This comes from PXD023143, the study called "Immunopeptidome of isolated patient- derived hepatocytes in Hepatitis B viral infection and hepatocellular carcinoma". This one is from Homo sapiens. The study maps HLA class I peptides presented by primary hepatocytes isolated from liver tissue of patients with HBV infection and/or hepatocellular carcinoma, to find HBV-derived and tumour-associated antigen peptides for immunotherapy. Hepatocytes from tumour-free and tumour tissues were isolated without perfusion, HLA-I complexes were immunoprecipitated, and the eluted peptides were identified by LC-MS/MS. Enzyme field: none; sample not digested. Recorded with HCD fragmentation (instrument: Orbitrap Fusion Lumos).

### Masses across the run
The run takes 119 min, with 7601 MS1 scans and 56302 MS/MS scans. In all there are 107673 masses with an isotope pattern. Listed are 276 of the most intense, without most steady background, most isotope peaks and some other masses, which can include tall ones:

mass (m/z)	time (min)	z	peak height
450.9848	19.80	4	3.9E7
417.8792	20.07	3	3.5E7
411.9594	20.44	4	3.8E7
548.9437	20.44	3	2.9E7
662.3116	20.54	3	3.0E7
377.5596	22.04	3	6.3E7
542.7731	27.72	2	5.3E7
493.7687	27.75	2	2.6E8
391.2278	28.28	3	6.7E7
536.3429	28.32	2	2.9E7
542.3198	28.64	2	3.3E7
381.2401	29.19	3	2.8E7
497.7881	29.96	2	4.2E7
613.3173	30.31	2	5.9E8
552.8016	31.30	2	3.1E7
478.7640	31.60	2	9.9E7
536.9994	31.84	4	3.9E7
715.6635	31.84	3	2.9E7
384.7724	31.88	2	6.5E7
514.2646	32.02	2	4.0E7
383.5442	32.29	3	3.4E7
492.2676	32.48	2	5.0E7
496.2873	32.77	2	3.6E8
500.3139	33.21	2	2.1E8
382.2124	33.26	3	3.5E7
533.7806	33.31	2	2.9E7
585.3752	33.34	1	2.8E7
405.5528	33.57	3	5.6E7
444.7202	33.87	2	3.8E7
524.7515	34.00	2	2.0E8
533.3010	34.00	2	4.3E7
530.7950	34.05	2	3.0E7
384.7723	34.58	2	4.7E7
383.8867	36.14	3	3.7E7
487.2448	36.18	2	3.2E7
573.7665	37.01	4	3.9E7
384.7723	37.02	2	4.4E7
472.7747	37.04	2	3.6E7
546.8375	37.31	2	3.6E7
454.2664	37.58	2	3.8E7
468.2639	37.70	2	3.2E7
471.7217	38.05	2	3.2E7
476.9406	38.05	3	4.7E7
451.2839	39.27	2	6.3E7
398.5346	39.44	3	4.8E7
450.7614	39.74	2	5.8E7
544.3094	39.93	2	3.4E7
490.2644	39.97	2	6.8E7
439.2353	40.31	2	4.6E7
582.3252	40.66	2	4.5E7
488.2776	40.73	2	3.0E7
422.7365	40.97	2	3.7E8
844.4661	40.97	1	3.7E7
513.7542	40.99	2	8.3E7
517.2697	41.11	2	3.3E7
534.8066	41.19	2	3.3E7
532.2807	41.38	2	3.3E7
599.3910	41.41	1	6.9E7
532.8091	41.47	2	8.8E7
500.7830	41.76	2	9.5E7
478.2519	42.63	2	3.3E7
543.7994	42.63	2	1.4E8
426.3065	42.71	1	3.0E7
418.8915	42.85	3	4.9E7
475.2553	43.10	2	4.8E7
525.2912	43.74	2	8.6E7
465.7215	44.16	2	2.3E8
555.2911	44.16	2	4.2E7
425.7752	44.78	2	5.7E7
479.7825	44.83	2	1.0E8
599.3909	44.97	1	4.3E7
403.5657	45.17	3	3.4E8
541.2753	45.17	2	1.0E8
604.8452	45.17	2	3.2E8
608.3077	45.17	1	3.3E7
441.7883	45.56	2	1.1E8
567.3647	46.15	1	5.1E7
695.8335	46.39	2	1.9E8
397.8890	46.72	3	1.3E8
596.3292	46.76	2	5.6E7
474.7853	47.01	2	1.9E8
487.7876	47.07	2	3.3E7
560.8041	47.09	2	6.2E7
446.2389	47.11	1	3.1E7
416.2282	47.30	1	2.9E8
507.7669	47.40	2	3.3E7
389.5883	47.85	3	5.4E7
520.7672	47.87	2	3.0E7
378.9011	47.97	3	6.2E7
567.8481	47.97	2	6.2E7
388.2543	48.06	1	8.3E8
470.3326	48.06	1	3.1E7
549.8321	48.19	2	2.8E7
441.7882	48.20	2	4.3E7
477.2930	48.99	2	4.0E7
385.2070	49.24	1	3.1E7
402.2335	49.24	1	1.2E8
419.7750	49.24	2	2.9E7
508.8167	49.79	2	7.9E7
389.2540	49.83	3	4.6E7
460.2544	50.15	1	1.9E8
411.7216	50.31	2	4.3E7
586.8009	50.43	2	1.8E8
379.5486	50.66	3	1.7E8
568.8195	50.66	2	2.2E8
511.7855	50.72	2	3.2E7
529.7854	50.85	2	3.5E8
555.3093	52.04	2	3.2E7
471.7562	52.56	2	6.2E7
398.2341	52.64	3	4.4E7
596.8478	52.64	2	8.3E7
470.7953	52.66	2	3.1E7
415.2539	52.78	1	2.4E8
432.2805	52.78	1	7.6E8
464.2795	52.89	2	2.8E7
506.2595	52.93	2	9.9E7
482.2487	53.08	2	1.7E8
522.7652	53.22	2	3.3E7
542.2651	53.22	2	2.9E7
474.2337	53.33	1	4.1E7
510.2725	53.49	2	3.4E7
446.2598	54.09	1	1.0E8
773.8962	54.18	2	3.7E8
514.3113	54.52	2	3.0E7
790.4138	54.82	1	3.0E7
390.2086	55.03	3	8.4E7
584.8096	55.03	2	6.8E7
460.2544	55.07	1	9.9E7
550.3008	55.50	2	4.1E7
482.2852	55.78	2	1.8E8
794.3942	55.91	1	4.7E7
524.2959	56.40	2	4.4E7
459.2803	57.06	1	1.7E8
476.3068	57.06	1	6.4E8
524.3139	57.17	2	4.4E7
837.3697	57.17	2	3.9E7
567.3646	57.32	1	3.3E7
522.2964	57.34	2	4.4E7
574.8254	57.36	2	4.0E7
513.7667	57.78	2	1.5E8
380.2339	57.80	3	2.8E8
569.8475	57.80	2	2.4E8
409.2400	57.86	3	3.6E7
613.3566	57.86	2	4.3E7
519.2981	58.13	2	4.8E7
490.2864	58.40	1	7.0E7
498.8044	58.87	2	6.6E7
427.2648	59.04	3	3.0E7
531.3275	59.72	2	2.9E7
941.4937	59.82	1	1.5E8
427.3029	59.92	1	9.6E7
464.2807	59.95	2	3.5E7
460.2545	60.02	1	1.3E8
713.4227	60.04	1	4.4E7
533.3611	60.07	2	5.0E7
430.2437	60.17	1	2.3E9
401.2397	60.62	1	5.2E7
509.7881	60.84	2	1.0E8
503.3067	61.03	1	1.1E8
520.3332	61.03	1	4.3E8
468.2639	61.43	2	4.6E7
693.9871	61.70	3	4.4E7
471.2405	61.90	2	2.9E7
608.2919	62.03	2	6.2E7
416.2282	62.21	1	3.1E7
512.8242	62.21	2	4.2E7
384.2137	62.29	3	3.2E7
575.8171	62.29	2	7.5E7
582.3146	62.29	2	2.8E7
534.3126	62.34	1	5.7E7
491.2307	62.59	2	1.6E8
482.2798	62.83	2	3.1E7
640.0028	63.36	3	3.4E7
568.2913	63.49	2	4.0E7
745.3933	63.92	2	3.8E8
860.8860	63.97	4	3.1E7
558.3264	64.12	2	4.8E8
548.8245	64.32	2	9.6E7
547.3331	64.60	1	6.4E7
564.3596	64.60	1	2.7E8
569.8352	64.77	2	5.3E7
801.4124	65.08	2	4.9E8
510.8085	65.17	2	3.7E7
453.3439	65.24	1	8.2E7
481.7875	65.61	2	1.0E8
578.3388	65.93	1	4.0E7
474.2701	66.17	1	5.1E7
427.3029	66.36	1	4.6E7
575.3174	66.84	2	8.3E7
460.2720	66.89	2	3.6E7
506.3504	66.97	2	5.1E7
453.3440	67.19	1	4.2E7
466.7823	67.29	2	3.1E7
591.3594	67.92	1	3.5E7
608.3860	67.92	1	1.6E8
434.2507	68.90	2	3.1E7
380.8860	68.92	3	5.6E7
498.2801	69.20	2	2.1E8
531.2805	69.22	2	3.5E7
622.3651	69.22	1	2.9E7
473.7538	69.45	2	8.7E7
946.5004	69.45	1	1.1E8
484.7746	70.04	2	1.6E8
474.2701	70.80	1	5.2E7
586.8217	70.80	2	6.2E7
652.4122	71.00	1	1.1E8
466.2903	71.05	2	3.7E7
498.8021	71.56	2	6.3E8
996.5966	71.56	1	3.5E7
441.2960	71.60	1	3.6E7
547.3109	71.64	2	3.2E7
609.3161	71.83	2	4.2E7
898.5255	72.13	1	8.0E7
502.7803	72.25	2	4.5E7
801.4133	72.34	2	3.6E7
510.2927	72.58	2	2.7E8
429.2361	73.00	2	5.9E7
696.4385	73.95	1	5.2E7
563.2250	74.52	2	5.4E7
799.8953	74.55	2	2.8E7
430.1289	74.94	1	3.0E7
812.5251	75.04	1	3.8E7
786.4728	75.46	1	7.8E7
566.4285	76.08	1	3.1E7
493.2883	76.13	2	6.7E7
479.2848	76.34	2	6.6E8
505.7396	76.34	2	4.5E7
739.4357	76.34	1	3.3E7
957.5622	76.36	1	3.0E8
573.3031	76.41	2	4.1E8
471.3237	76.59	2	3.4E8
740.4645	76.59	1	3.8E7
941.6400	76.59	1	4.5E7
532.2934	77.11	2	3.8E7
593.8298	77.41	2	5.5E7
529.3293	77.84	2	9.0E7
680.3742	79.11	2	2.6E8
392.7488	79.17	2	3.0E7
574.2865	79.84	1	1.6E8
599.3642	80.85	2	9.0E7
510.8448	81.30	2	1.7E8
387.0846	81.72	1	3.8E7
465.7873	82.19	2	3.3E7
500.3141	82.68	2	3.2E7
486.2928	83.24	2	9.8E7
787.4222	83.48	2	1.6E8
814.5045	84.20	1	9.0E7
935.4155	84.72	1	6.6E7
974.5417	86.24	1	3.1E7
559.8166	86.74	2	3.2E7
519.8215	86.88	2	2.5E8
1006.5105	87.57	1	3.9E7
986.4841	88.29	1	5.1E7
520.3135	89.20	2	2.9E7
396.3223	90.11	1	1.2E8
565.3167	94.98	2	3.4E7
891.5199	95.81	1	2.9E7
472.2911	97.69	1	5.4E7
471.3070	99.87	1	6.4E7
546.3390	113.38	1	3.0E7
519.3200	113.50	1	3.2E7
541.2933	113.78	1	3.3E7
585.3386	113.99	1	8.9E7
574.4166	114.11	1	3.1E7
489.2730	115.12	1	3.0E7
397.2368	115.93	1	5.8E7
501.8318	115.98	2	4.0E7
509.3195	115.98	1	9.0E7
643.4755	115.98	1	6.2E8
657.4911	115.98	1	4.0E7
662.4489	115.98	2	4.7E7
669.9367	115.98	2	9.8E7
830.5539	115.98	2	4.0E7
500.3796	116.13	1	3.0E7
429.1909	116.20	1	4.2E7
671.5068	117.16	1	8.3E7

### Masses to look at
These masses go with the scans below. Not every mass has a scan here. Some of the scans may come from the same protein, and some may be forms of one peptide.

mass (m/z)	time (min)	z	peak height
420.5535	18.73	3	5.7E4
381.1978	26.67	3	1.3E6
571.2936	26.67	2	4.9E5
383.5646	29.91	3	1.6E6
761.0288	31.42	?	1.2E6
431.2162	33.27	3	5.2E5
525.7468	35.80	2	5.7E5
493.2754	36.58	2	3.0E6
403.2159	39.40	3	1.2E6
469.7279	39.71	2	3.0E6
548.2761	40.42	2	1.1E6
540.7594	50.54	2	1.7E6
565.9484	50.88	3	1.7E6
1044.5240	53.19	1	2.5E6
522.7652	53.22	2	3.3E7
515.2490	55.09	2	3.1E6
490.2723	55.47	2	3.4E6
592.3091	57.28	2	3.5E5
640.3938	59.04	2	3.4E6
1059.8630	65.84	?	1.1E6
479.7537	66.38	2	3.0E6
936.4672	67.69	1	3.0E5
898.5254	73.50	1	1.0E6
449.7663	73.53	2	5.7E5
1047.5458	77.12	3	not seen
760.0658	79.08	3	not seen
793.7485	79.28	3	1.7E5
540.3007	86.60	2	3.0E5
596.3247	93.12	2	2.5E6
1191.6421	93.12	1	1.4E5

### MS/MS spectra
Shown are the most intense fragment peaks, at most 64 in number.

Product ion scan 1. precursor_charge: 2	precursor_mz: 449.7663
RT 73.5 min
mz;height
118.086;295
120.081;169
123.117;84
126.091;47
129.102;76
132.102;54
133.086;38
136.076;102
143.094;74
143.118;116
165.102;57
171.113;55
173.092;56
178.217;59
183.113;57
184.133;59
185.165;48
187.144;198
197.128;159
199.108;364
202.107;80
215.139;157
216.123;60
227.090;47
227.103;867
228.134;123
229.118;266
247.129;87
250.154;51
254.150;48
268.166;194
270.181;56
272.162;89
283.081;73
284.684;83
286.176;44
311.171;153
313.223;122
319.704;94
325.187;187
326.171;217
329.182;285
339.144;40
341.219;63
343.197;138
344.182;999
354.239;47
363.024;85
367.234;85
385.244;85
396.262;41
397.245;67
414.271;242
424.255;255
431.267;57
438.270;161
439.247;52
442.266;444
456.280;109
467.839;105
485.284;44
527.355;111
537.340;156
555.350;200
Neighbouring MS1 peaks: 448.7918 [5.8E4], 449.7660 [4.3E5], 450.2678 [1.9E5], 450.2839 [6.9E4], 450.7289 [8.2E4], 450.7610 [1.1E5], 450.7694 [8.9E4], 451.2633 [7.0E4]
Sequence: ITAVGIPEV (secure, 98%)
Protein: Cholesteryl ester transfer protein (CETP, P11597)
Peak labels: {"y1 +V": 118.086, "y2 +E": 247.129, "y3 +P": 344.182, "b2 +IT": 215.139, "b3 +A": 286.176, "b4 +V": 385.244, "b5 +G": 442.266, "b6 +I": 555.350, "y2-18": 229.118, "y3-18": 326.171, "b2-18": 197.128, "b3-18": 268.166, "b4-18": 367.234, "b5-18": 424.255, "b6-18": 537.340, "a2": 187.144, "a5": 414.271, "a6": 527.355, "AV-28 internal": 143.118, "AV internal": 171.113, "TA internal": 173.092, "PE-28 internal": 199.108, "PE internal": 227.103, "AVG internal": 228.134, "TAV-18 internal": 254.150, "VGI internal": 270.181, "TAV internal": 272.162, "TAVG internal": 329.182, "AVGI internal": 341.219}

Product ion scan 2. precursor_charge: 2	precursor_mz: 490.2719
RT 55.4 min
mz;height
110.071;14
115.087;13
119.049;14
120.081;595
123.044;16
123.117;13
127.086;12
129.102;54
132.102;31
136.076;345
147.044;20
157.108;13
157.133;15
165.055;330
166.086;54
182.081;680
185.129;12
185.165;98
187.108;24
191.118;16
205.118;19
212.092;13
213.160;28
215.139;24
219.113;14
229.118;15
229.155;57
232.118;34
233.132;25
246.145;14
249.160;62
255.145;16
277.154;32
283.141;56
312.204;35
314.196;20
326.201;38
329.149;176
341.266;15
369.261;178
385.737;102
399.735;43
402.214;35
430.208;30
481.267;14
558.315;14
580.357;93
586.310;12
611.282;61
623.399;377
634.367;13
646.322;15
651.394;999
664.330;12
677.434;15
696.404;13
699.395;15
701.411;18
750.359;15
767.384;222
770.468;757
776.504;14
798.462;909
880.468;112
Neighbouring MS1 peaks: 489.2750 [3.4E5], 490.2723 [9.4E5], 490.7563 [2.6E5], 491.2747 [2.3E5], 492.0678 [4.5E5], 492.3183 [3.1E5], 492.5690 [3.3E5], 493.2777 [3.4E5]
Sequence: VLRPGGAFY (secure, 99%)
Protein: Thiol S-methyltransferase TMT1A (TMT1A, Q9H8H3)
Peak labels: {"y1 +Y": 182.081, "y2 +F": 329.149, "y6": 611.282, "y7 +R": 767.384, "y8 +L": 880.468, "b2 +VL": 213.160, "b3 +R": 369.261, "b6 +PGG": 580.357, "b7 +A": 651.394, "b7^2+": 326.201, "b8 +F": 798.462, "b8^2+": 399.735, "y7-17": 750.359, "b7-17": 634.367, "a2": 185.165, "a3": 341.266, "a7": 623.399, "a8": 770.468, "precursor-18^2+": 481.267, "AF-28 internal": 191.118, "AF internal": 219.113, "PGGA internal": 283.141, "PGGAF internal": 430.208, "F immonium": 120.081, "Y immonium": 136.076}

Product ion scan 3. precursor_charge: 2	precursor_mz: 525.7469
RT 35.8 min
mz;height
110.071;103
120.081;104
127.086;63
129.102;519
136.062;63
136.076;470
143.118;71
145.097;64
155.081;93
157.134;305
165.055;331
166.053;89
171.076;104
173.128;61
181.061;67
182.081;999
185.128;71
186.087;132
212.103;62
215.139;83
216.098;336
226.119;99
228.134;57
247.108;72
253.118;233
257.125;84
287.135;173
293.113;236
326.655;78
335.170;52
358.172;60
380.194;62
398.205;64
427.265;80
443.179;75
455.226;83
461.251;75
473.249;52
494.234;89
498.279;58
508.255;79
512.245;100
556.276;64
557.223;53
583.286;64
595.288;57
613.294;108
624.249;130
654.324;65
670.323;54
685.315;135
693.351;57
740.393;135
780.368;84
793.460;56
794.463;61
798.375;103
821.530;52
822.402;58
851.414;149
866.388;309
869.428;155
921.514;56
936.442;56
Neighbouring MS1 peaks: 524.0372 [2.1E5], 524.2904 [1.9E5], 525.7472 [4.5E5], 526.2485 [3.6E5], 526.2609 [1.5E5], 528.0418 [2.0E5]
Sequence: SQAGPATGQAY (secure, 99%)
Protein: Leukocyte receptor cluster member 8 (LENG8, Q96PV6)
Peak labels: {"y1 +Y": 182.081, "y2 +A": 253.118, "b2 +SQ": 216.098, "b3 +A": 287.135, "b6 +GPA": 512.245, "b7 +T": 613.294, "b9 +GQ": 798.375, "b6-18": 494.234, "b7-18": 595.288, "b9-18": 780.368, "AGP internal": 226.119, "QAG internal": 257.125, "ATGQ internal": 358.172, "PATGQ internal": 455.226, "Y immonium": 136.076}
Probably mixed in: ALKNPSEEY/2 at m/z 525.76, with b2 185.128, b4 427.265, y5 624.249, b7 740.393, y7 866.388

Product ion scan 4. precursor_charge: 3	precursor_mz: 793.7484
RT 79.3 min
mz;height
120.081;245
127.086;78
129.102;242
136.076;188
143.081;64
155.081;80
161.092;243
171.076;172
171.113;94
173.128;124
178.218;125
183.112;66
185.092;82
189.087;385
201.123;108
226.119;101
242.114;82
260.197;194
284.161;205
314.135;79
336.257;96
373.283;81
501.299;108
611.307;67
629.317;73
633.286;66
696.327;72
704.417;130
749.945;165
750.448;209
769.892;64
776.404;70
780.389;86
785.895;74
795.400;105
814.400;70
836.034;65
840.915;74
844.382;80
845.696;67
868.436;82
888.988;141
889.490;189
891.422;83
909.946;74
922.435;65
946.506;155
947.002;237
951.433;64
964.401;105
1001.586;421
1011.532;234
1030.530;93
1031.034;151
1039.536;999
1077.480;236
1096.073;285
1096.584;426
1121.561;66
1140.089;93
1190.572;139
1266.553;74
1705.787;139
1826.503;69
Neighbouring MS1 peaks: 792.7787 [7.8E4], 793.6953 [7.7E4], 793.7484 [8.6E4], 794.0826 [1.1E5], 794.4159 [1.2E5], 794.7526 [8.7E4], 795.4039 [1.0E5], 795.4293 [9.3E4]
Sequence: TSIGEDYDERVLPSITTEILK (secure, 99%)
Protein: Prohibitin 1 (PHB1, P35232)
Peak labels: {"y2 +LK": 260.197, "y3 +I": 373.283, "y6 +TTE": 704.417, "y9 +PSI": 1001.586, "y9^2+": 501.299, "y13^2+": 749.945, "y15^2+ +YD": 888.988, "y16^2+ +D": 946.506, "y18^2+ +GE": 1039.536, "y19^2+ +I": 1096.073, "b2 +TS": 189.087, "b11^2+": 633.286, "y1-18": 129.102, "y18-18^2+": 1030.530, "b2-18": 171.076, "b3-18": 284.161, "a2": 161.092, "IG internal": 171.113, "SI-28 internal": 173.128, "SI-18 internal": 183.112, "PS internal": 185.092, "SI internal": 201.123, "PSITTE internal": 629.317, "Y immonium": 136.076, "y13^2+ iso1": 750.448, "y15^2+ iso1": 889.490, "y16^2+ iso1": 947.002, "y18-18^2+ iso1": 1031.034, "y19^2+ iso1": 1096.584}

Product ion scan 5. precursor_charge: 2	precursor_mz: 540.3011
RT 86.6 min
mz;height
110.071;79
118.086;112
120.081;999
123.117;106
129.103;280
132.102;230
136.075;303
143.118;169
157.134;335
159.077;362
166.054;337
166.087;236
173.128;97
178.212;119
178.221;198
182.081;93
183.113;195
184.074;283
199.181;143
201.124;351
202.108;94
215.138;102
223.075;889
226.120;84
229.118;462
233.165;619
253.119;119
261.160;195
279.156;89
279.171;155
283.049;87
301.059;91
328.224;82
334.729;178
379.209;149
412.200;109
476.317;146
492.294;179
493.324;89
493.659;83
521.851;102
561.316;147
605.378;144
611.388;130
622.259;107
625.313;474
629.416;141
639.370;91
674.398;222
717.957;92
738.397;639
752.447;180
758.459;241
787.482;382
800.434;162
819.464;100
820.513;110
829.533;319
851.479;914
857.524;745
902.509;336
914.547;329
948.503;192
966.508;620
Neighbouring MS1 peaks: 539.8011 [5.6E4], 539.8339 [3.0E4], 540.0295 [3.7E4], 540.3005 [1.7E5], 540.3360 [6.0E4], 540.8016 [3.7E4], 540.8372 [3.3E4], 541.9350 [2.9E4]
Sequence: LDLLRFVGM(ox) (secure, 99%)
Protein: 2-oxoadipate dehydrogenase complex component E1 (DHTKD1, Q96HY7)
Peak labels: {"y1 +M(ox)": 166.054, "y2 +G": 223.075, "y5 +RFV": 625.313, "y6 +L": 738.397, "y7 +L": 851.479, "y8 +D": 966.508, "b2 +LD": 229.118, "b5 +LLR": 611.388, "b6 +F": 758.459, "b7 +V": 857.524, "b8 +G": 914.547, "y2-64": 159.077, "y5-64": 561.316, "y6-64": 674.398, "y7-64": 787.482, "y8-64": 902.509, "y8-18": 948.503, "a2": 201.124, "a7": 829.533, "F immonium": 120.081}

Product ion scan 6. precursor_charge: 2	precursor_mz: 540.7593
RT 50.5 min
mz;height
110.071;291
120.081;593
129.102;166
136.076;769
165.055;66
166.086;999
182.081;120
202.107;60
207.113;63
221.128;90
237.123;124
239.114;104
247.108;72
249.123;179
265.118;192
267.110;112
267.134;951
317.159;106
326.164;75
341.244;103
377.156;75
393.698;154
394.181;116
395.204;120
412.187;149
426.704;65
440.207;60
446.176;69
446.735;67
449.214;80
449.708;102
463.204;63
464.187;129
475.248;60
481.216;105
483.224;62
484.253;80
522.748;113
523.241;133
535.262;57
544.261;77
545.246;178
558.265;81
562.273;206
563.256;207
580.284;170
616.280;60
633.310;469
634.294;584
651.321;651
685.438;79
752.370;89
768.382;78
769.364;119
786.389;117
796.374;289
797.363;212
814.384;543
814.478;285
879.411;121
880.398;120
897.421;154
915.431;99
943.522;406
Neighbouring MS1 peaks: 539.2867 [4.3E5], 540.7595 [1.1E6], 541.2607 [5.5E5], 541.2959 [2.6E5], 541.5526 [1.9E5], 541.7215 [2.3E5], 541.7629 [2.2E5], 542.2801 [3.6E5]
Sequence: QQHSVAYTF (secure, 99%)
Protein: Cholesteryl ester transfer protein (CETP, P11597)
Peak labels: {"y1 +F": 166.086, "y2 +T": 267.134, "b3 +QQH": 394.181, "b4 +S": 481.216, "b5 +V": 580.284, "b6 +A": 651.321, "b6^2+": 326.164, "b7 +Y": 814.384, "b8 +T": 915.431, "y2-18": 249.123, "y3-18": 412.187, "y4-18": 483.224, "b2-18": 239.114, "b3-17": 377.156, "b4-18": 463.204, "b4-17": 464.187, "b5-18": 562.273, "b5-17": 563.256, "b6-18": 633.310, "b6-17": 634.294, "b6-18^2+": 317.159, "b7-18": 796.374, "b7-17": 797.363, "b8-18": 897.421, "b8-18^2+": 449.214, "b8-17^2+": 449.708, "a7": 786.389, "YT-28 internal": 237.123, "YT-18 internal": 247.108, "YT internal": 265.118, "HSVA internal": 395.204, "H immonium": 110.071, "F immonium": 120.081, "Y immonium": 136.076}

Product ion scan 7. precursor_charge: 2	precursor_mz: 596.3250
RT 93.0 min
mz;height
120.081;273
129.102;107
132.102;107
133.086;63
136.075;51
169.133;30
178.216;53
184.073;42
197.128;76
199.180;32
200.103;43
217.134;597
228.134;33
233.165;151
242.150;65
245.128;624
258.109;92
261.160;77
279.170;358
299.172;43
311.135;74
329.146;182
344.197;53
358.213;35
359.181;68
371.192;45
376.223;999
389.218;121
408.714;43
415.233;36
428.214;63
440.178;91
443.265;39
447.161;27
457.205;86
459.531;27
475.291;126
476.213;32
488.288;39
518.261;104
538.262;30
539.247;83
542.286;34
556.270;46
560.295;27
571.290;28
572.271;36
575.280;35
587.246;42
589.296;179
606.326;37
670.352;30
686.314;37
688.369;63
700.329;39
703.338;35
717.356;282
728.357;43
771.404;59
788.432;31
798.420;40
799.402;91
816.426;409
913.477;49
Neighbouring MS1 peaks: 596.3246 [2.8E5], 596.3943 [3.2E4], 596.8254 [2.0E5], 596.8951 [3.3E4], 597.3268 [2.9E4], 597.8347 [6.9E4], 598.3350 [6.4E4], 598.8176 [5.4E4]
Sequence: FLQEAQVPFL (secure, 99%)
Protein: Coagulation factor XII (F12, P00748)
Peak labels: {"y1 +L": 132.102, "y2 +F": 279.170, "y3 +P": 376.223, "y4 +V": 475.291, "b2 +FL": 261.160, "b3 +Q": 389.218, "b4 +E": 518.261, "b5 +A": 589.296, "b6 +Q": 717.356, "b7 +V": 816.426, "b8 +P": 913.477, "y3-18": 358.213, "b5-18": 571.290, "b5-17": 572.271, "b6-17": 700.329, "b7-18": 798.420, "b7-17": 799.402, "a2": 233.165, "a7": 788.432, "VP-28 internal": 169.133, "VP internal": 197.128, "AQ internal": 200.103, "PF-28 internal": 217.134, "QV internal": 228.134, "LQ internal": 242.150, "PF internal": 245.128, "QE internal": 258.109, "AQV internal": 299.172, "QEA-18 internal": 311.135, "QEA internal": 329.146, "VPF internal": 344.197, "LQE internal": 371.192, "EAQV internal": 428.214, "QEAQ internal": 457.205, "F immonium": 120.081}

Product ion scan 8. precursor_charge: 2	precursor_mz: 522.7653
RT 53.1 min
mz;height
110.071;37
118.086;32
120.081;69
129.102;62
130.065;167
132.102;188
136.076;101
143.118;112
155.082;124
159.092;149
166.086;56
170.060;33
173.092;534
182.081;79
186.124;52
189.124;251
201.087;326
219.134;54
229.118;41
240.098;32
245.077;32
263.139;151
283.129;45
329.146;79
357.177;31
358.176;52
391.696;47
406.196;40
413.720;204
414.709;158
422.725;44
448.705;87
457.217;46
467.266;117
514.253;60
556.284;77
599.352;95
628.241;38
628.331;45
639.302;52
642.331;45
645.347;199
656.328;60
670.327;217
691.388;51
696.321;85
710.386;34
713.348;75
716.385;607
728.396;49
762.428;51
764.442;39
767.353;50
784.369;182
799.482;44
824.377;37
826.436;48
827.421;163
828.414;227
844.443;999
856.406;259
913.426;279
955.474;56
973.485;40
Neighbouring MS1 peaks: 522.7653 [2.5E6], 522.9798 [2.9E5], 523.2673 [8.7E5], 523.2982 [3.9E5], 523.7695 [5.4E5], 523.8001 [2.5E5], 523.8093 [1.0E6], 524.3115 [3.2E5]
Sequence: AEQARNWGL (secure, 99%)
Protein: Coagulation factor XII (F12, P00748)
Peak labels: {"y1 +L": 132.102, "y2 +G": 189.124, "y5 +RNW": 645.347, "y6 +A": 716.385, "y7 +Q": 844.443, "y7^2+": 422.725, "y8 +E": 973.485, "b2 +AE": 201.087, "b3 +Q": 329.146, "b5 +AR": 556.284, "b6 +N": 670.327, "b7 +W": 856.406, "b8 +G": 913.426, "b8^2+": 457.217, "y7-17": 827.421, "y8-18": 955.474, "b8-17^2+": 448.705, "a2": 173.092, "a6": 642.331, "a7": 828.414, "precursor-17^2+": 514.253, "W immonium": 159.092}

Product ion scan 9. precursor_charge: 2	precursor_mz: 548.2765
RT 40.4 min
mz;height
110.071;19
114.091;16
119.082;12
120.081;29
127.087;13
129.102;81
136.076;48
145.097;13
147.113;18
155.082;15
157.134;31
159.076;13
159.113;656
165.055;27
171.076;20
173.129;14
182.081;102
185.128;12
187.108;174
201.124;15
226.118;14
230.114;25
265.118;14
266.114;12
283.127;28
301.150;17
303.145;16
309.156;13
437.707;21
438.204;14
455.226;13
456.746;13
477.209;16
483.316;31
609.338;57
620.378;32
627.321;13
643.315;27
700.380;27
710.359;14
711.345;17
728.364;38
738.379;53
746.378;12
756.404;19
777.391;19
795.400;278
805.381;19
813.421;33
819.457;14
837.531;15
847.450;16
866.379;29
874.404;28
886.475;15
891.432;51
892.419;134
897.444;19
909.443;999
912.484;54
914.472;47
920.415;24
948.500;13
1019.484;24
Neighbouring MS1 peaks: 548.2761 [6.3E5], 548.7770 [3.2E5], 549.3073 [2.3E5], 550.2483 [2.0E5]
Sequence: SVNGERLGTY (secure, 99%)
Protein: Eukaryotic translation initiation factor 3 subunit I (EIF3I, Q13347)
Peak labels: {"y1 +Y": 182.081, "y2 +T": 283.127, "y5 +RLG": 609.338, "y6 +E": 738.379, "y7 +G": 795.400, "y8 +N": 909.443, "y8^2+": 455.226, "b2 +SV": 187.108, "b3 +N": 301.150, "b6 +GER": 643.315, "b7 +L": 756.404, "b8 +G": 813.421, "b9 +T": 914.472, "y2-18": 265.118, "y7-18": 777.391, "y8-18": 891.432, "y8-17": 892.419, "b9-17": 897.444, "a2": 159.113, "a9": 886.475, "GT internal": 159.076, "Y immonium": 136.076}

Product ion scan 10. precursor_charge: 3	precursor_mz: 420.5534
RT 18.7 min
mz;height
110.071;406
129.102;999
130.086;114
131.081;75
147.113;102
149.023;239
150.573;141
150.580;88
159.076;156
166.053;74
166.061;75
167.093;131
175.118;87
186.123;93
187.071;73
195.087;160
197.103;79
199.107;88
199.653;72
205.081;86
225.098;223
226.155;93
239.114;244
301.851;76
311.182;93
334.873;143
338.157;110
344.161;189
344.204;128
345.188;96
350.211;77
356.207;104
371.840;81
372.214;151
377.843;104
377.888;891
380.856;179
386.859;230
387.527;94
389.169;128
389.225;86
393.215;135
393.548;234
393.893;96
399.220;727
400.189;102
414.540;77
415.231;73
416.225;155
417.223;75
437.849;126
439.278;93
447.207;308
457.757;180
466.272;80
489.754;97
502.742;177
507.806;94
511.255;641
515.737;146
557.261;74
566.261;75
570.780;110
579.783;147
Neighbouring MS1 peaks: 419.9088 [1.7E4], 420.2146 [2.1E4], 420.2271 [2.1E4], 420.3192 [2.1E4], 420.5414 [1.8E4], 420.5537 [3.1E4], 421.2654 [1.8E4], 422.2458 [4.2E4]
Sequence: unidentified

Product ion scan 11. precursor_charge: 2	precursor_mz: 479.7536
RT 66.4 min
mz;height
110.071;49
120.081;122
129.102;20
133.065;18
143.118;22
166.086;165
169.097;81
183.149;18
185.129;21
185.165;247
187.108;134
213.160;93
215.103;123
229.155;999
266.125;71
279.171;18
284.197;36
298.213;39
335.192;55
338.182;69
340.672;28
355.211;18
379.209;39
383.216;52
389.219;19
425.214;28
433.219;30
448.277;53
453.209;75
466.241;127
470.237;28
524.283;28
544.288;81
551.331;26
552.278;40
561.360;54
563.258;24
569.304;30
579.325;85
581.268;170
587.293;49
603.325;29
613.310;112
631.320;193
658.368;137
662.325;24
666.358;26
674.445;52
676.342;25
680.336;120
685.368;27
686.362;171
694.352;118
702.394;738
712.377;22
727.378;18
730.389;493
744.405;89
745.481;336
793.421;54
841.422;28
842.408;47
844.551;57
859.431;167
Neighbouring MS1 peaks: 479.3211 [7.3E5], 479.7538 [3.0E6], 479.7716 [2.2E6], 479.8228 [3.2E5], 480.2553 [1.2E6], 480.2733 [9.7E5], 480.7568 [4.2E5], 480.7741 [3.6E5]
Sequence: VDSLHQLF (probable, 95%)
Protein: Ganglioside-induced differentiation-associated protein 2 (GDAP2, Q9NXN4)
Peak labels: {"y1 +F": 166.086, "y2 +L": 279.171, "y4 +HQ": 544.288, "y6 +SL": 744.405, "y7 +D": 859.431, "b2 +VD": 215.103, "b5 +SLH": 552.278, "b6 +Q": 680.336, "b6^2+": 340.672, "b7 +L": 793.421, "y3-18": 389.219, "y6-17": 727.378, "y7-18": 841.422, "y7-17": 842.408, "b6-18": 662.325, "a2": 187.108, "a5": 524.283, "H immonium": 110.071, "F immonium": 120.081}

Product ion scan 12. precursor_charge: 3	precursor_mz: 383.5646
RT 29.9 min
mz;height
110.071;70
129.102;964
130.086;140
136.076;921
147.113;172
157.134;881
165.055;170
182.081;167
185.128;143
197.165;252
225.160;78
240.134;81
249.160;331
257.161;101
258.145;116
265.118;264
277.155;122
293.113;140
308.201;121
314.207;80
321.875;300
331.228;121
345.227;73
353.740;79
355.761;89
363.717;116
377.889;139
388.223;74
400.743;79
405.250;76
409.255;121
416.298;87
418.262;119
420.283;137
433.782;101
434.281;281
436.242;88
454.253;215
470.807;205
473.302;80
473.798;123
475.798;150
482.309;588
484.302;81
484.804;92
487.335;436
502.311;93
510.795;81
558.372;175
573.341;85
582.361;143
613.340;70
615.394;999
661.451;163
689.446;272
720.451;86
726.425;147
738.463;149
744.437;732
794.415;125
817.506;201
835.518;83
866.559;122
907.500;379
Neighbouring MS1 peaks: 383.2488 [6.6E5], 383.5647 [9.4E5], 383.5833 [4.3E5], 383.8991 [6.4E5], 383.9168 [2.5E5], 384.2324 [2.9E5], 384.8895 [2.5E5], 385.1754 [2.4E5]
Sequence: KIYEGAARKL (secure, 99%)
Protein: COMM domain-containing protein 2 (COMMD2, Q86X83)
Peak labels: {"y3 +RKL": 416.298, "y4 +A": 487.335, "y5 +A": 558.372, "y6 +G": 615.394, "y6^2+": 308.201, "y7 +E": 744.437, "y8 +Y": 907.500, "y8^2+": 454.253, "y9^2+ +I": 510.795, "b3 +KIY": 405.250, "y7-18": 726.425, "y7-18^2+": 363.717, "b2-17": 225.160, "b3-17": 388.223, "b8-18^2+": 436.242, "precursor-17^3+": 377.889, "Y immonium": 136.076}

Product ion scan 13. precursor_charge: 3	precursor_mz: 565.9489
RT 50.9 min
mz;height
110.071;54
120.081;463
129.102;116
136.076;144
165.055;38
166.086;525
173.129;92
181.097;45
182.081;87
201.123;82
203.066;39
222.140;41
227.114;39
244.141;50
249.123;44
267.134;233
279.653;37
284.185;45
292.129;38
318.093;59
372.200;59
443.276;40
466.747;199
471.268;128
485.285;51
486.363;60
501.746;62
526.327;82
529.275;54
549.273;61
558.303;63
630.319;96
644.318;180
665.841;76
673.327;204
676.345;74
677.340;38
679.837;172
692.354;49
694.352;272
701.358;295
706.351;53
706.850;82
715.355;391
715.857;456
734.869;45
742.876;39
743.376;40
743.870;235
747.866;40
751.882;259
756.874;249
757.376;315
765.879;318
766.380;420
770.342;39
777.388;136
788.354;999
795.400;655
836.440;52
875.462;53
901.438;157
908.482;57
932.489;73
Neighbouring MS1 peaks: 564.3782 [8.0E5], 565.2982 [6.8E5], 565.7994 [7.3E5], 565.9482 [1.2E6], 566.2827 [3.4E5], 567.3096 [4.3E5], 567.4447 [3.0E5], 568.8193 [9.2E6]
Sequence: SRQVSDDLTERAATF (secure, 99%)
Protein: Prohibitin 1 (PHB1, P35232)
Peak labels: {"y1 +F": 166.086, "y2 +T": 267.134, "y6": 694.352, "y7 +T": 795.400, "y8 +L": 908.482, "b2 +SR": 244.141, "b3 +Q": 372.200, "b4 +V": 471.268, "b5 +S": 558.303, "b5^2+": 279.653, "b6 +D": 673.327, "b7 +D": 788.354, "b8 +L": 901.438, "b9^2+ +T": 501.746, "b11^2+ +ER": 644.318, "b12^2+ +A": 679.837, "b13^2+ +A": 715.355, "b14^2+ +T": 765.879, "y2-18": 249.123, "y6-18": 676.345, "y7-18": 777.388, "b2-17": 227.114, "b7-18": 770.342, "b13-18^2+": 706.351, "b14-18^2+": 756.874, "SD internal": 203.066, "SDD internal": 318.093, "F immonium": 120.081, "b13-18^2+ iso1": 706.850, "b13^2+ iso1": 715.857, "b14-18^2+ iso1": 757.376, "b14^2+ iso1": 766.380}

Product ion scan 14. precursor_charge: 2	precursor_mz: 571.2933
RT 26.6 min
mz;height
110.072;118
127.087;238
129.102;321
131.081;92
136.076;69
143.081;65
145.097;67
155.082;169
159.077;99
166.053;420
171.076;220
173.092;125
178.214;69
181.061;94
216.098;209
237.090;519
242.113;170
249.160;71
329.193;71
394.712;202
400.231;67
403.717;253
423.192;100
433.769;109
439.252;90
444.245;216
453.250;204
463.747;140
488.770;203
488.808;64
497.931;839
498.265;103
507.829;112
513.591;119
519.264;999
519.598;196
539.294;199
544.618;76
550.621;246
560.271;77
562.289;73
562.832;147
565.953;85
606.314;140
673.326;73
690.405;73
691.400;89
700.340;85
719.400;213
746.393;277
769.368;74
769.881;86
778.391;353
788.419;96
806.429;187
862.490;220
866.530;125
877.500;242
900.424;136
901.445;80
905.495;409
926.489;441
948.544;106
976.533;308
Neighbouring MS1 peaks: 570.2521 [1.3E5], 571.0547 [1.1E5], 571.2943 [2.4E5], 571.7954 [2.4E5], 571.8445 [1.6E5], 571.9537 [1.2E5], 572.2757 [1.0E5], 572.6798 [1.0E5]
Sequence: SQPRHISVAM(ox) (secure, 99%)
Protein: Beta-1,4-galactosyltransferase 1 (B4GALT1, P15291)
Peak labels: {"y1 +M(ox)": 166.053, "y2 +A": 237.090, "y4 +SV": 423.192, "y8": 926.489, "y8^2+": 463.747, "b2 +SQ": 216.098, "b5 +PRH": 606.314, "b6 +I": 719.400, "b7 +S": 806.429, "b7^2+": 403.717, "b8 +V": 905.495, "b8^2+": 453.250, "b9 +A": 976.533, "b9^2+": 488.770, "y2-64": 173.092, "y8-64": 862.490, "y9-17^2+": 519.264, "b7-18": 788.419, "b7-18^2+": 394.712, "b8-18^2+": 444.245, "a6": 691.400, "a8": 877.500, "a9": 948.544, "precursor-64^2+": 539.294, "precursor-18^2+": 562.289, "PRHISV internal": 690.405, "H immonium": 110.072}

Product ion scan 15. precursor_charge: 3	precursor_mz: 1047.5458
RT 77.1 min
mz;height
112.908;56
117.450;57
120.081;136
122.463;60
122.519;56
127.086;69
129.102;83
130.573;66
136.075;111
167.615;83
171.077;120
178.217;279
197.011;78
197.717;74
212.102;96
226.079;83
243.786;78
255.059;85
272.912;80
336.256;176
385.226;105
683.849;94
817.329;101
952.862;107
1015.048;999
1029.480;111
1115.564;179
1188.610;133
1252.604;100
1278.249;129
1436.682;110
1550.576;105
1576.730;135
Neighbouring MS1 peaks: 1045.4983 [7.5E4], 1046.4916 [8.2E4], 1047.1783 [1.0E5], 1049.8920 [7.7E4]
Sequence: not identified

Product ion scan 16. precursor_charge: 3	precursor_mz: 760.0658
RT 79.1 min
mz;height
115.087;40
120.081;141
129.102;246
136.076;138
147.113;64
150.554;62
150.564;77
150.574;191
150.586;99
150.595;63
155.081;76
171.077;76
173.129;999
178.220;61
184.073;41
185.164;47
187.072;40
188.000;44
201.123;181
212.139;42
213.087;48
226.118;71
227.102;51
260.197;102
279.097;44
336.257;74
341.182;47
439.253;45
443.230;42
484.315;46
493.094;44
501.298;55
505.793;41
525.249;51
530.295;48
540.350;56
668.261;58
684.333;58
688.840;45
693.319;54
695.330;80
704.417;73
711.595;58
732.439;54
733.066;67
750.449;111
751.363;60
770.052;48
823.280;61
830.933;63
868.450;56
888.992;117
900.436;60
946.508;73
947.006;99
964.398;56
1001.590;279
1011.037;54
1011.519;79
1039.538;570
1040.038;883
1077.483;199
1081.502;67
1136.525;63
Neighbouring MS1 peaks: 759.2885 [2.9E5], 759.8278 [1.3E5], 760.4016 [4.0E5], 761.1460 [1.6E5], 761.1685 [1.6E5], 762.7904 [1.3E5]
Relative to scan 4, this peptide measures about 101.05 Da lighter. The peaks in common include scan 4's y2, y6, y9, y9^2+, y15^2+, y16^2+ and y18^2+.
Sequence: SIGEDYDERVLPSITTEILK (probable, 90%)
Protein: Prohibitin 1 (PHB1, P35232)
Peak labels: {"y1 +K": 147.113, "y2 +L": 260.197, "y6": 704.417, "y9 +PSI": 1001.590, "y9^2+": 501.298, "y15^2+": 888.992, "y16^2+ +D": 946.508, "y17^2+ +E": 1011.037, "y18^2+ +G": 1039.538, "b2 +SI": 201.123, "y1-18": 129.102, "y4-18": 484.315, "a2": 173.129, "Y immonium": 136.076, "y16^2+ iso1": 947.006, "y18^2+ iso1": 1040.038}

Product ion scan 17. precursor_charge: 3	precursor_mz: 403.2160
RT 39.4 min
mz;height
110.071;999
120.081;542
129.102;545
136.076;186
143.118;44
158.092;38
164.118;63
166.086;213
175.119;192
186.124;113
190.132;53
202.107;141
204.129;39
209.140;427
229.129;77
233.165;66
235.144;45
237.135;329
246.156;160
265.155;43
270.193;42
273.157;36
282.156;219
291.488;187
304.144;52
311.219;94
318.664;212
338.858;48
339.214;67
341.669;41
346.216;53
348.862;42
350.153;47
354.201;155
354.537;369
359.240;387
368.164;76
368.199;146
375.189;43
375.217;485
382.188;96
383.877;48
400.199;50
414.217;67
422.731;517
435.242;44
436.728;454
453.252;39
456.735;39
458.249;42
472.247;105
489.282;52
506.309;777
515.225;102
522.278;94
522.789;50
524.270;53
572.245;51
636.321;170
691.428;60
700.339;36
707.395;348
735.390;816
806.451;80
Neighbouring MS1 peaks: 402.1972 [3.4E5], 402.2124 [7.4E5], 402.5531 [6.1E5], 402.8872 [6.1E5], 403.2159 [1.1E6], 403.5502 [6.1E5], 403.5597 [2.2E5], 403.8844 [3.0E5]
Sequence: RLHDNVHAVF (secure, 99%)
Protein: Rho-related GTP-binding protein RhoD (RHOD, O00212)
Peak labels: {"y1 +F": 166.086, "y2 +V": 265.155, "b2 +RL": 270.193, "b3^2+ +H": 204.129, "b4 +D": 522.278, "b5 +N": 636.321, "b5^2+": 318.664, "b6 +V": 735.390, "b6^2+": 368.199, "b7^2+ +H": 436.728, "b8^2+ +A": 472.247, "a6": 707.395, "H immonium": 110.071, "F immonium": 120.081}
Probably mixed in: HVYDGKFLAR/3 at m/z 402.55, with y1 175.119, b2 237.135, y2 246.156, y3 359.240, b3 400.199, y4 506.309, b4 515.225, b5 572.245, y6 691.428, b6 700.339, y7 806.451

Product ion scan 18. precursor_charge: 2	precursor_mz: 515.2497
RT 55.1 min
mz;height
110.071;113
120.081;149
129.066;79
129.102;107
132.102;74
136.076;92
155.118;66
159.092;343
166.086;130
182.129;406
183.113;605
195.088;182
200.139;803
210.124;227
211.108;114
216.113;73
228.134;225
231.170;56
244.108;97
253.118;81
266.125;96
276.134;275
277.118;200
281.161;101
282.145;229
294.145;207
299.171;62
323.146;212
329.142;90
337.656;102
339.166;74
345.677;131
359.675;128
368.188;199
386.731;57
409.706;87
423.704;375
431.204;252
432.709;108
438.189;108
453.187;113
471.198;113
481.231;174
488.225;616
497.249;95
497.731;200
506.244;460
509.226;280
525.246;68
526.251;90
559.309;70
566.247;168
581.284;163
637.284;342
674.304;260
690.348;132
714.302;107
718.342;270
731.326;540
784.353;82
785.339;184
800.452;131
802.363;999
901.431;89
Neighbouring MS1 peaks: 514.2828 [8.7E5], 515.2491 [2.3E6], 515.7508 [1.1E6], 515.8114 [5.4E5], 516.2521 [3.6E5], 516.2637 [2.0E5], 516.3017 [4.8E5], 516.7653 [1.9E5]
Sequence: QVAGWGHQF (secure, 99%)
Protein: Coagulation factor XII (F12, P00748)
Peak labels: {"y1 +F": 166.086, "y2 +Q": 294.145, "y3 +H": 431.204, "y4 +G": 488.225, "y5 +W": 674.304, "y5^2+": 337.656, "y6 +G": 731.326, "y7 +A": 802.363, "y8 +V": 901.431, "b2 +QV": 228.134, "b3 +A": 299.171, "b8^2+": 432.709, "y2-18": 276.134, "y2-17": 277.118, "y4-17": 471.198, "y5-17^2+": 329.142, "y6-17": 714.302, "y7-17": 785.339, "b2-18": 210.124, "b2-17": 211.108, "b3-18": 281.161, "b3-17": 282.145, "b4-17": 339.166, "b5-17": 525.246, "b6-18": 581.284, "b7-18": 718.342, "b7-18^2+": 359.675, "b8-18^2+": 423.704, "a2": 200.139, "precursor-18^2+": 506.244, "AG internal": 129.066, "GH internal": 195.088, "GW-28 internal": 216.113, "GW internal": 244.108, "HQ internal": 266.125, "GHQ internal": 323.146, "GWGH internal": 438.189, "WGHQ internal": 509.226, "H immonium": 110.071, "F immonium": 120.081, "W immonium": 159.092}

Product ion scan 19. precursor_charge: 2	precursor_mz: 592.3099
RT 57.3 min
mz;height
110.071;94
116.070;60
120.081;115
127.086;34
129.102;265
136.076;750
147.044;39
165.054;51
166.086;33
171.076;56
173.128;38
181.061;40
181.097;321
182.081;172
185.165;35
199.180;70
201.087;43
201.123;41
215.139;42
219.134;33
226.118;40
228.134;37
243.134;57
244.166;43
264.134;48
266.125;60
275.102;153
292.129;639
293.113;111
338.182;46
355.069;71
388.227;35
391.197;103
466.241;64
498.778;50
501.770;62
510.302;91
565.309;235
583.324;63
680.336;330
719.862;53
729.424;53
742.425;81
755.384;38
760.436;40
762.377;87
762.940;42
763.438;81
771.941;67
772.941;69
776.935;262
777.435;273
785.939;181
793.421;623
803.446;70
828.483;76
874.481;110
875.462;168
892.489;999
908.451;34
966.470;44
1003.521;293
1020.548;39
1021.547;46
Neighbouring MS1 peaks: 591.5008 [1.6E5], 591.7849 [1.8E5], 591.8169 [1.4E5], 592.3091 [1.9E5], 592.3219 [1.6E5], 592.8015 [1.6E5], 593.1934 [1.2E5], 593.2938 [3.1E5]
Sequence: YQVLDVQRY (secure, 99%)
Protein: Beta-1,4-galactosyltransferase 1 (B4GALT1, P15291)
Peak labels: {"y1 +Y": 182.081, "y2 +R": 338.182, "y3 +Q": 466.241, "y4 +V": 565.309, "y5 +D": 680.336, "y6 +L": 793.421, "y7 +V": 892.489, "y8 +Q": 1020.548, "b2 +YQ": 292.129, "b3 +V": 391.197, "b8^2+": 501.770, "y7-18": 874.481, "y7-17": 875.462, "y8-17": 1003.521, "b2-17": 275.102, "a2": 264.134, "QV internal": 228.134, "Y immonium": 136.076, "y8 iso1": 1021.547}

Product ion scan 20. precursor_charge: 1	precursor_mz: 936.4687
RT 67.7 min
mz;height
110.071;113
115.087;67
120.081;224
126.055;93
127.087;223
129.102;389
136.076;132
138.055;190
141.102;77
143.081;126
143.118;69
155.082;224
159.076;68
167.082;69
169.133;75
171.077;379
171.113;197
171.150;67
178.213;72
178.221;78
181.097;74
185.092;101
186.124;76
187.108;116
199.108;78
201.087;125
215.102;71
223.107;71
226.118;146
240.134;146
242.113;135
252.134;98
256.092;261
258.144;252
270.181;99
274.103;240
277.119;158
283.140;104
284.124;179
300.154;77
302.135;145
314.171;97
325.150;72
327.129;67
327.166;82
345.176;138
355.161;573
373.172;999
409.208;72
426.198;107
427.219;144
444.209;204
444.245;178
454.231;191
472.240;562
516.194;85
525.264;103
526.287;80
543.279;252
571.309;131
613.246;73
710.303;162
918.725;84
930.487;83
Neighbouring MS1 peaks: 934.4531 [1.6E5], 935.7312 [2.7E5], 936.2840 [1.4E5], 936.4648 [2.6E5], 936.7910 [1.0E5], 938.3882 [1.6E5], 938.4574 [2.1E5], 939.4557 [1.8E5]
Sequence: VDSAVVAEF (probable, 90%)
Protein: COMM domain-containing protein 2 (COMMD2, Q86X83)
Peak labels: {"b2 +VD": 215.102, "b3 +S": 302.135, "b4 +A": 373.172, "b5 +V": 472.240, "b6 +V": 571.309, "y2-18": 277.119, "b4-18": 355.161, "b5-18": 454.231, "a2": 187.108, "a4": 345.176, "a5": 444.245, "SAV-18 internal": 240.134, "DSA-18 internal": 256.092, "SAV internal": 258.144, "AVV internal": 270.181, "DSA internal": 274.103, "VAE internal": 300.154, "F immonium": 120.081}

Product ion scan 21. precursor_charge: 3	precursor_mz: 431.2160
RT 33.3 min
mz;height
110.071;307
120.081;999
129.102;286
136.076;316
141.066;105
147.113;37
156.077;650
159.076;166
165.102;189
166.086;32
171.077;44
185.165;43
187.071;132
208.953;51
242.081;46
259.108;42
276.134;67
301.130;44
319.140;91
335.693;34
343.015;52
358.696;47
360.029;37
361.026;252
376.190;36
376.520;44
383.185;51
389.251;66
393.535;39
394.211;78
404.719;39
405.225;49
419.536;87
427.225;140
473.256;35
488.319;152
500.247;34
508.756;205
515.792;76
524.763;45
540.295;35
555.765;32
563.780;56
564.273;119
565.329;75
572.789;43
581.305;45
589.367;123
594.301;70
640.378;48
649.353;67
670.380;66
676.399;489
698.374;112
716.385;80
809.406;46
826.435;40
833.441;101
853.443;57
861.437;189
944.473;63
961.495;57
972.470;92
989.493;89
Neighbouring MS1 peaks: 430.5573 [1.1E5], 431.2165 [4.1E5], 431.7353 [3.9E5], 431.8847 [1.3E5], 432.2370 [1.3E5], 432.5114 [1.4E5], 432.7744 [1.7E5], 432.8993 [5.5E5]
Sequence: FQYHRQLYH (secure, 99%)
Protein: Coagulation factor XII (F12, P00748)
Peak labels: {"y1 +H": 156.077, "y2 +Y": 319.140, "y5 +RQL": 716.385, "y5^2+": 358.696, "y6 +H": 853.443, "y6^2+": 427.225, "y7^2+ +Y": 508.756, "y8^2+ +Q": 572.789, "b2 +FQ": 276.134, "y2-18": 301.130, "y7-17^2+": 500.247, "y8-17^2+": 564.273, "b2-17": 259.108, "H immonium": 110.071, "F immonium": 120.081, "Y immonium": 136.076}

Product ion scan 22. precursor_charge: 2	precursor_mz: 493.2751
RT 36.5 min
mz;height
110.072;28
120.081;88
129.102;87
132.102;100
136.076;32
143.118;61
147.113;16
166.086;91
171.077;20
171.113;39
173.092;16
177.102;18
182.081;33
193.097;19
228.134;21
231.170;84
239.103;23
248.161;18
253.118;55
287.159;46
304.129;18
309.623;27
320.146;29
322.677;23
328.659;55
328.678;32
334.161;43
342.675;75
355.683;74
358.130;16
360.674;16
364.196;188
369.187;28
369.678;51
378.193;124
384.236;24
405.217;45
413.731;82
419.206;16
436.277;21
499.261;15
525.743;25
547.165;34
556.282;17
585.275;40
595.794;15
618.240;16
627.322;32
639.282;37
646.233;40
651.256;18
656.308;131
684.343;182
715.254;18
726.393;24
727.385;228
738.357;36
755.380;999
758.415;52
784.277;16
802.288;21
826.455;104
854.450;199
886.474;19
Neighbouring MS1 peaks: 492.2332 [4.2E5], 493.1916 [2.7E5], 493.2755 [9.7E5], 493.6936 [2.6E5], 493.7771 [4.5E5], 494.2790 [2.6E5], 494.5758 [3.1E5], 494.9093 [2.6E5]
Sequence: VQRDGQAVL (secure, 99%)
Protein: N-acylglucosamine 2-epimerase (RENBP, P51606)
Peak labels: {"y1 +L": 132.102, "y2 +V": 231.170, "y7": 758.415, "y8 +Q": 886.474, "b2 +VQ": 228.134, "b3 +R": 384.236, "b4 +D": 499.261, "b5 +G": 556.282, "b6 +Q": 684.343, "b6^2+": 342.675, "b7 +A": 755.380, "b7^2+": 378.193, "b8 +V": 854.450, "b6-17^2+": 334.161, "b7-17": 738.357, "b7-18^2+": 369.187, "b7-17^2+": 369.678, "a7": 727.385, "a8": 826.455, "AV-28 internal": 143.118, "AV internal": 171.113}

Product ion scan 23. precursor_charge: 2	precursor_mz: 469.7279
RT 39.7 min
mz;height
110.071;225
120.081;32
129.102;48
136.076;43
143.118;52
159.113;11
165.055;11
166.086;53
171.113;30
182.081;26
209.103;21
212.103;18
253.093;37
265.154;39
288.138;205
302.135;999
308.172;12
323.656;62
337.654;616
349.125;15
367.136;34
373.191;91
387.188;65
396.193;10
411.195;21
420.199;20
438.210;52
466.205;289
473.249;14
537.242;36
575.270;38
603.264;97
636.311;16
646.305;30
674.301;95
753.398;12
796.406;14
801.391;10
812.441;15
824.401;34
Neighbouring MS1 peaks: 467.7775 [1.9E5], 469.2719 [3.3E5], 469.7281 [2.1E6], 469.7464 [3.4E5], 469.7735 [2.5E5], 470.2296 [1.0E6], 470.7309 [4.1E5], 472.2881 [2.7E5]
Against scan 17, the neutral mass is about 269.18 Da lighter. Recurring here: scan 17's y1 and y2. Moved by the same mass, divided by the ion's charge: that scan's b4 to 253.093 (b2 here), b5 to 367.136 (b3 here), b6 to 466.205 (b4 here), b7^2+ to 302.135 (b5^2+ here), b8^2+ to 337.654 (b6^2+ here).
Sequence: HDNVHAVF (secure, 99%)
Protein: Rho-related GTP-binding protein RhoD (RHOD, O00212)
Peak labels: {"y1 +F": 166.086, "y2 +V": 265.154, "y4 +HA": 473.249, "y7 +DNV": 801.391, "b2 +HD": 253.093, "b3 +N": 367.136, "b4 +V": 466.205, "b5 +H": 603.264, "b5^2+": 302.135, "b6 +A": 674.301, "b6^2+": 337.654, "b7^2+ +V": 387.188, "b3-18": 349.125, "a4": 438.210, "a5": 575.270, "a6": 646.305, "AV-28 internal": 143.118, "AV internal": 171.113, "HA internal": 209.103, "VHA internal": 308.172, "H immonium": 110.071, "F immonium": 120.081}

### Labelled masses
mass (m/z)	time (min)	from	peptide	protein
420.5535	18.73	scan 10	unlabelled	-
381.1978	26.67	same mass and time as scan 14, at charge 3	SQPRHISVAM(ox)	B4GALT1
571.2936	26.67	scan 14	SQPRHISVAM(ox)	B4GALT1
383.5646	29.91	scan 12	KIYEGAARKL	COMMD2
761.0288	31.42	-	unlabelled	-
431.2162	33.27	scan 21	FQYHRQLYH	F12
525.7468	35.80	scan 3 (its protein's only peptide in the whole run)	SQAGPATGQAY	LENG8 (rests on one peptide)
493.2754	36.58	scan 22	VQRDGQAVL	RENBP
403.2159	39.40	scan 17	RLHDNVHAVF	RHOD
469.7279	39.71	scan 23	HDNVHAVF	RHOD
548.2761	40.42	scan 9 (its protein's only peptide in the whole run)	SVNGERLGTY	EIF3I (rests on one peptide)
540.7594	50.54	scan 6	QQHSVAYTF	CETP
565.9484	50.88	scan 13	SRQVSDDLTERAATF	PHB1
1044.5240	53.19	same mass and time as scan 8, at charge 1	AEQARNWGL	F12
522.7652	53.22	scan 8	AEQARNWGL	F12
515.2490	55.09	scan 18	QVAGWGHQF	F12
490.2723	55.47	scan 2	VLRPGGAFY	TMT1A
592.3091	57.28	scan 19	YQVLDVQRY	B4GALT1
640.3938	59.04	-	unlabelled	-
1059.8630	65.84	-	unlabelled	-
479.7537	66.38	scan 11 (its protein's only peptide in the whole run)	VDSLHQLF	GDAP2 (rests on one peptide)
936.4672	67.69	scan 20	VDSAVVAEF	COMMD2
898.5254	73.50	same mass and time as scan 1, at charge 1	ITAVGIPEV	CETP
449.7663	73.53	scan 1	ITAVGIPEV	CETP
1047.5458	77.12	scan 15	unlabelled	-
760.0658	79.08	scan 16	SIGEDYDERVLPSITTEILK	PHB1
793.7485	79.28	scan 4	TSIGEDYDERVLPSITTEILK	PHB1
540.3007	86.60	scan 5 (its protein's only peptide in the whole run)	LDLLRFVGM(ox)	DHTKD1 (rests on one peptide)
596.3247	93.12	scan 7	FLQEAQVPFL	F12
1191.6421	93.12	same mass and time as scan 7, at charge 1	FLQEAQVPFL	F12

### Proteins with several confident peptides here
- Scans 1 and 6: 2 peptides of Cholesteryl ester transfer protein (CETP, P11597). These scans cover residues 372-380 and 430-438 of its 493 residues.
- Scans 4, 13 and 16: 3 peptides of Prohibitin 1 (PHB1, P35232). These scans cover residues 108-128 and 147-161 of its 272 residues.
- Scans 7, 8, 18 and 21: 4 peptides of Coagulation factor XII (F12, P00748). These scans cover residues 51-59, 252-260, 501-509 and 518-527 of its 615 residues.
- Scans 12 and 20: 2 peptides of COMM domain-containing protein 2 (COMMD2, Q86X83). These scans cover residues 19-27 and 42-51 of its 199 residues.
- Scans 14 and 19: 2 peptides of Beta-1,4-galactosyltransferase 1 (B4GALT1, P15291). These scans cover residues 264-273 and 376-384 of its 398 residues.
- Scans 17 and 23: 2 peptides of Rho-related GTP-binding protein RhoD (RHOD, O00212). These scans cover residues 174-183 of its 210 residues.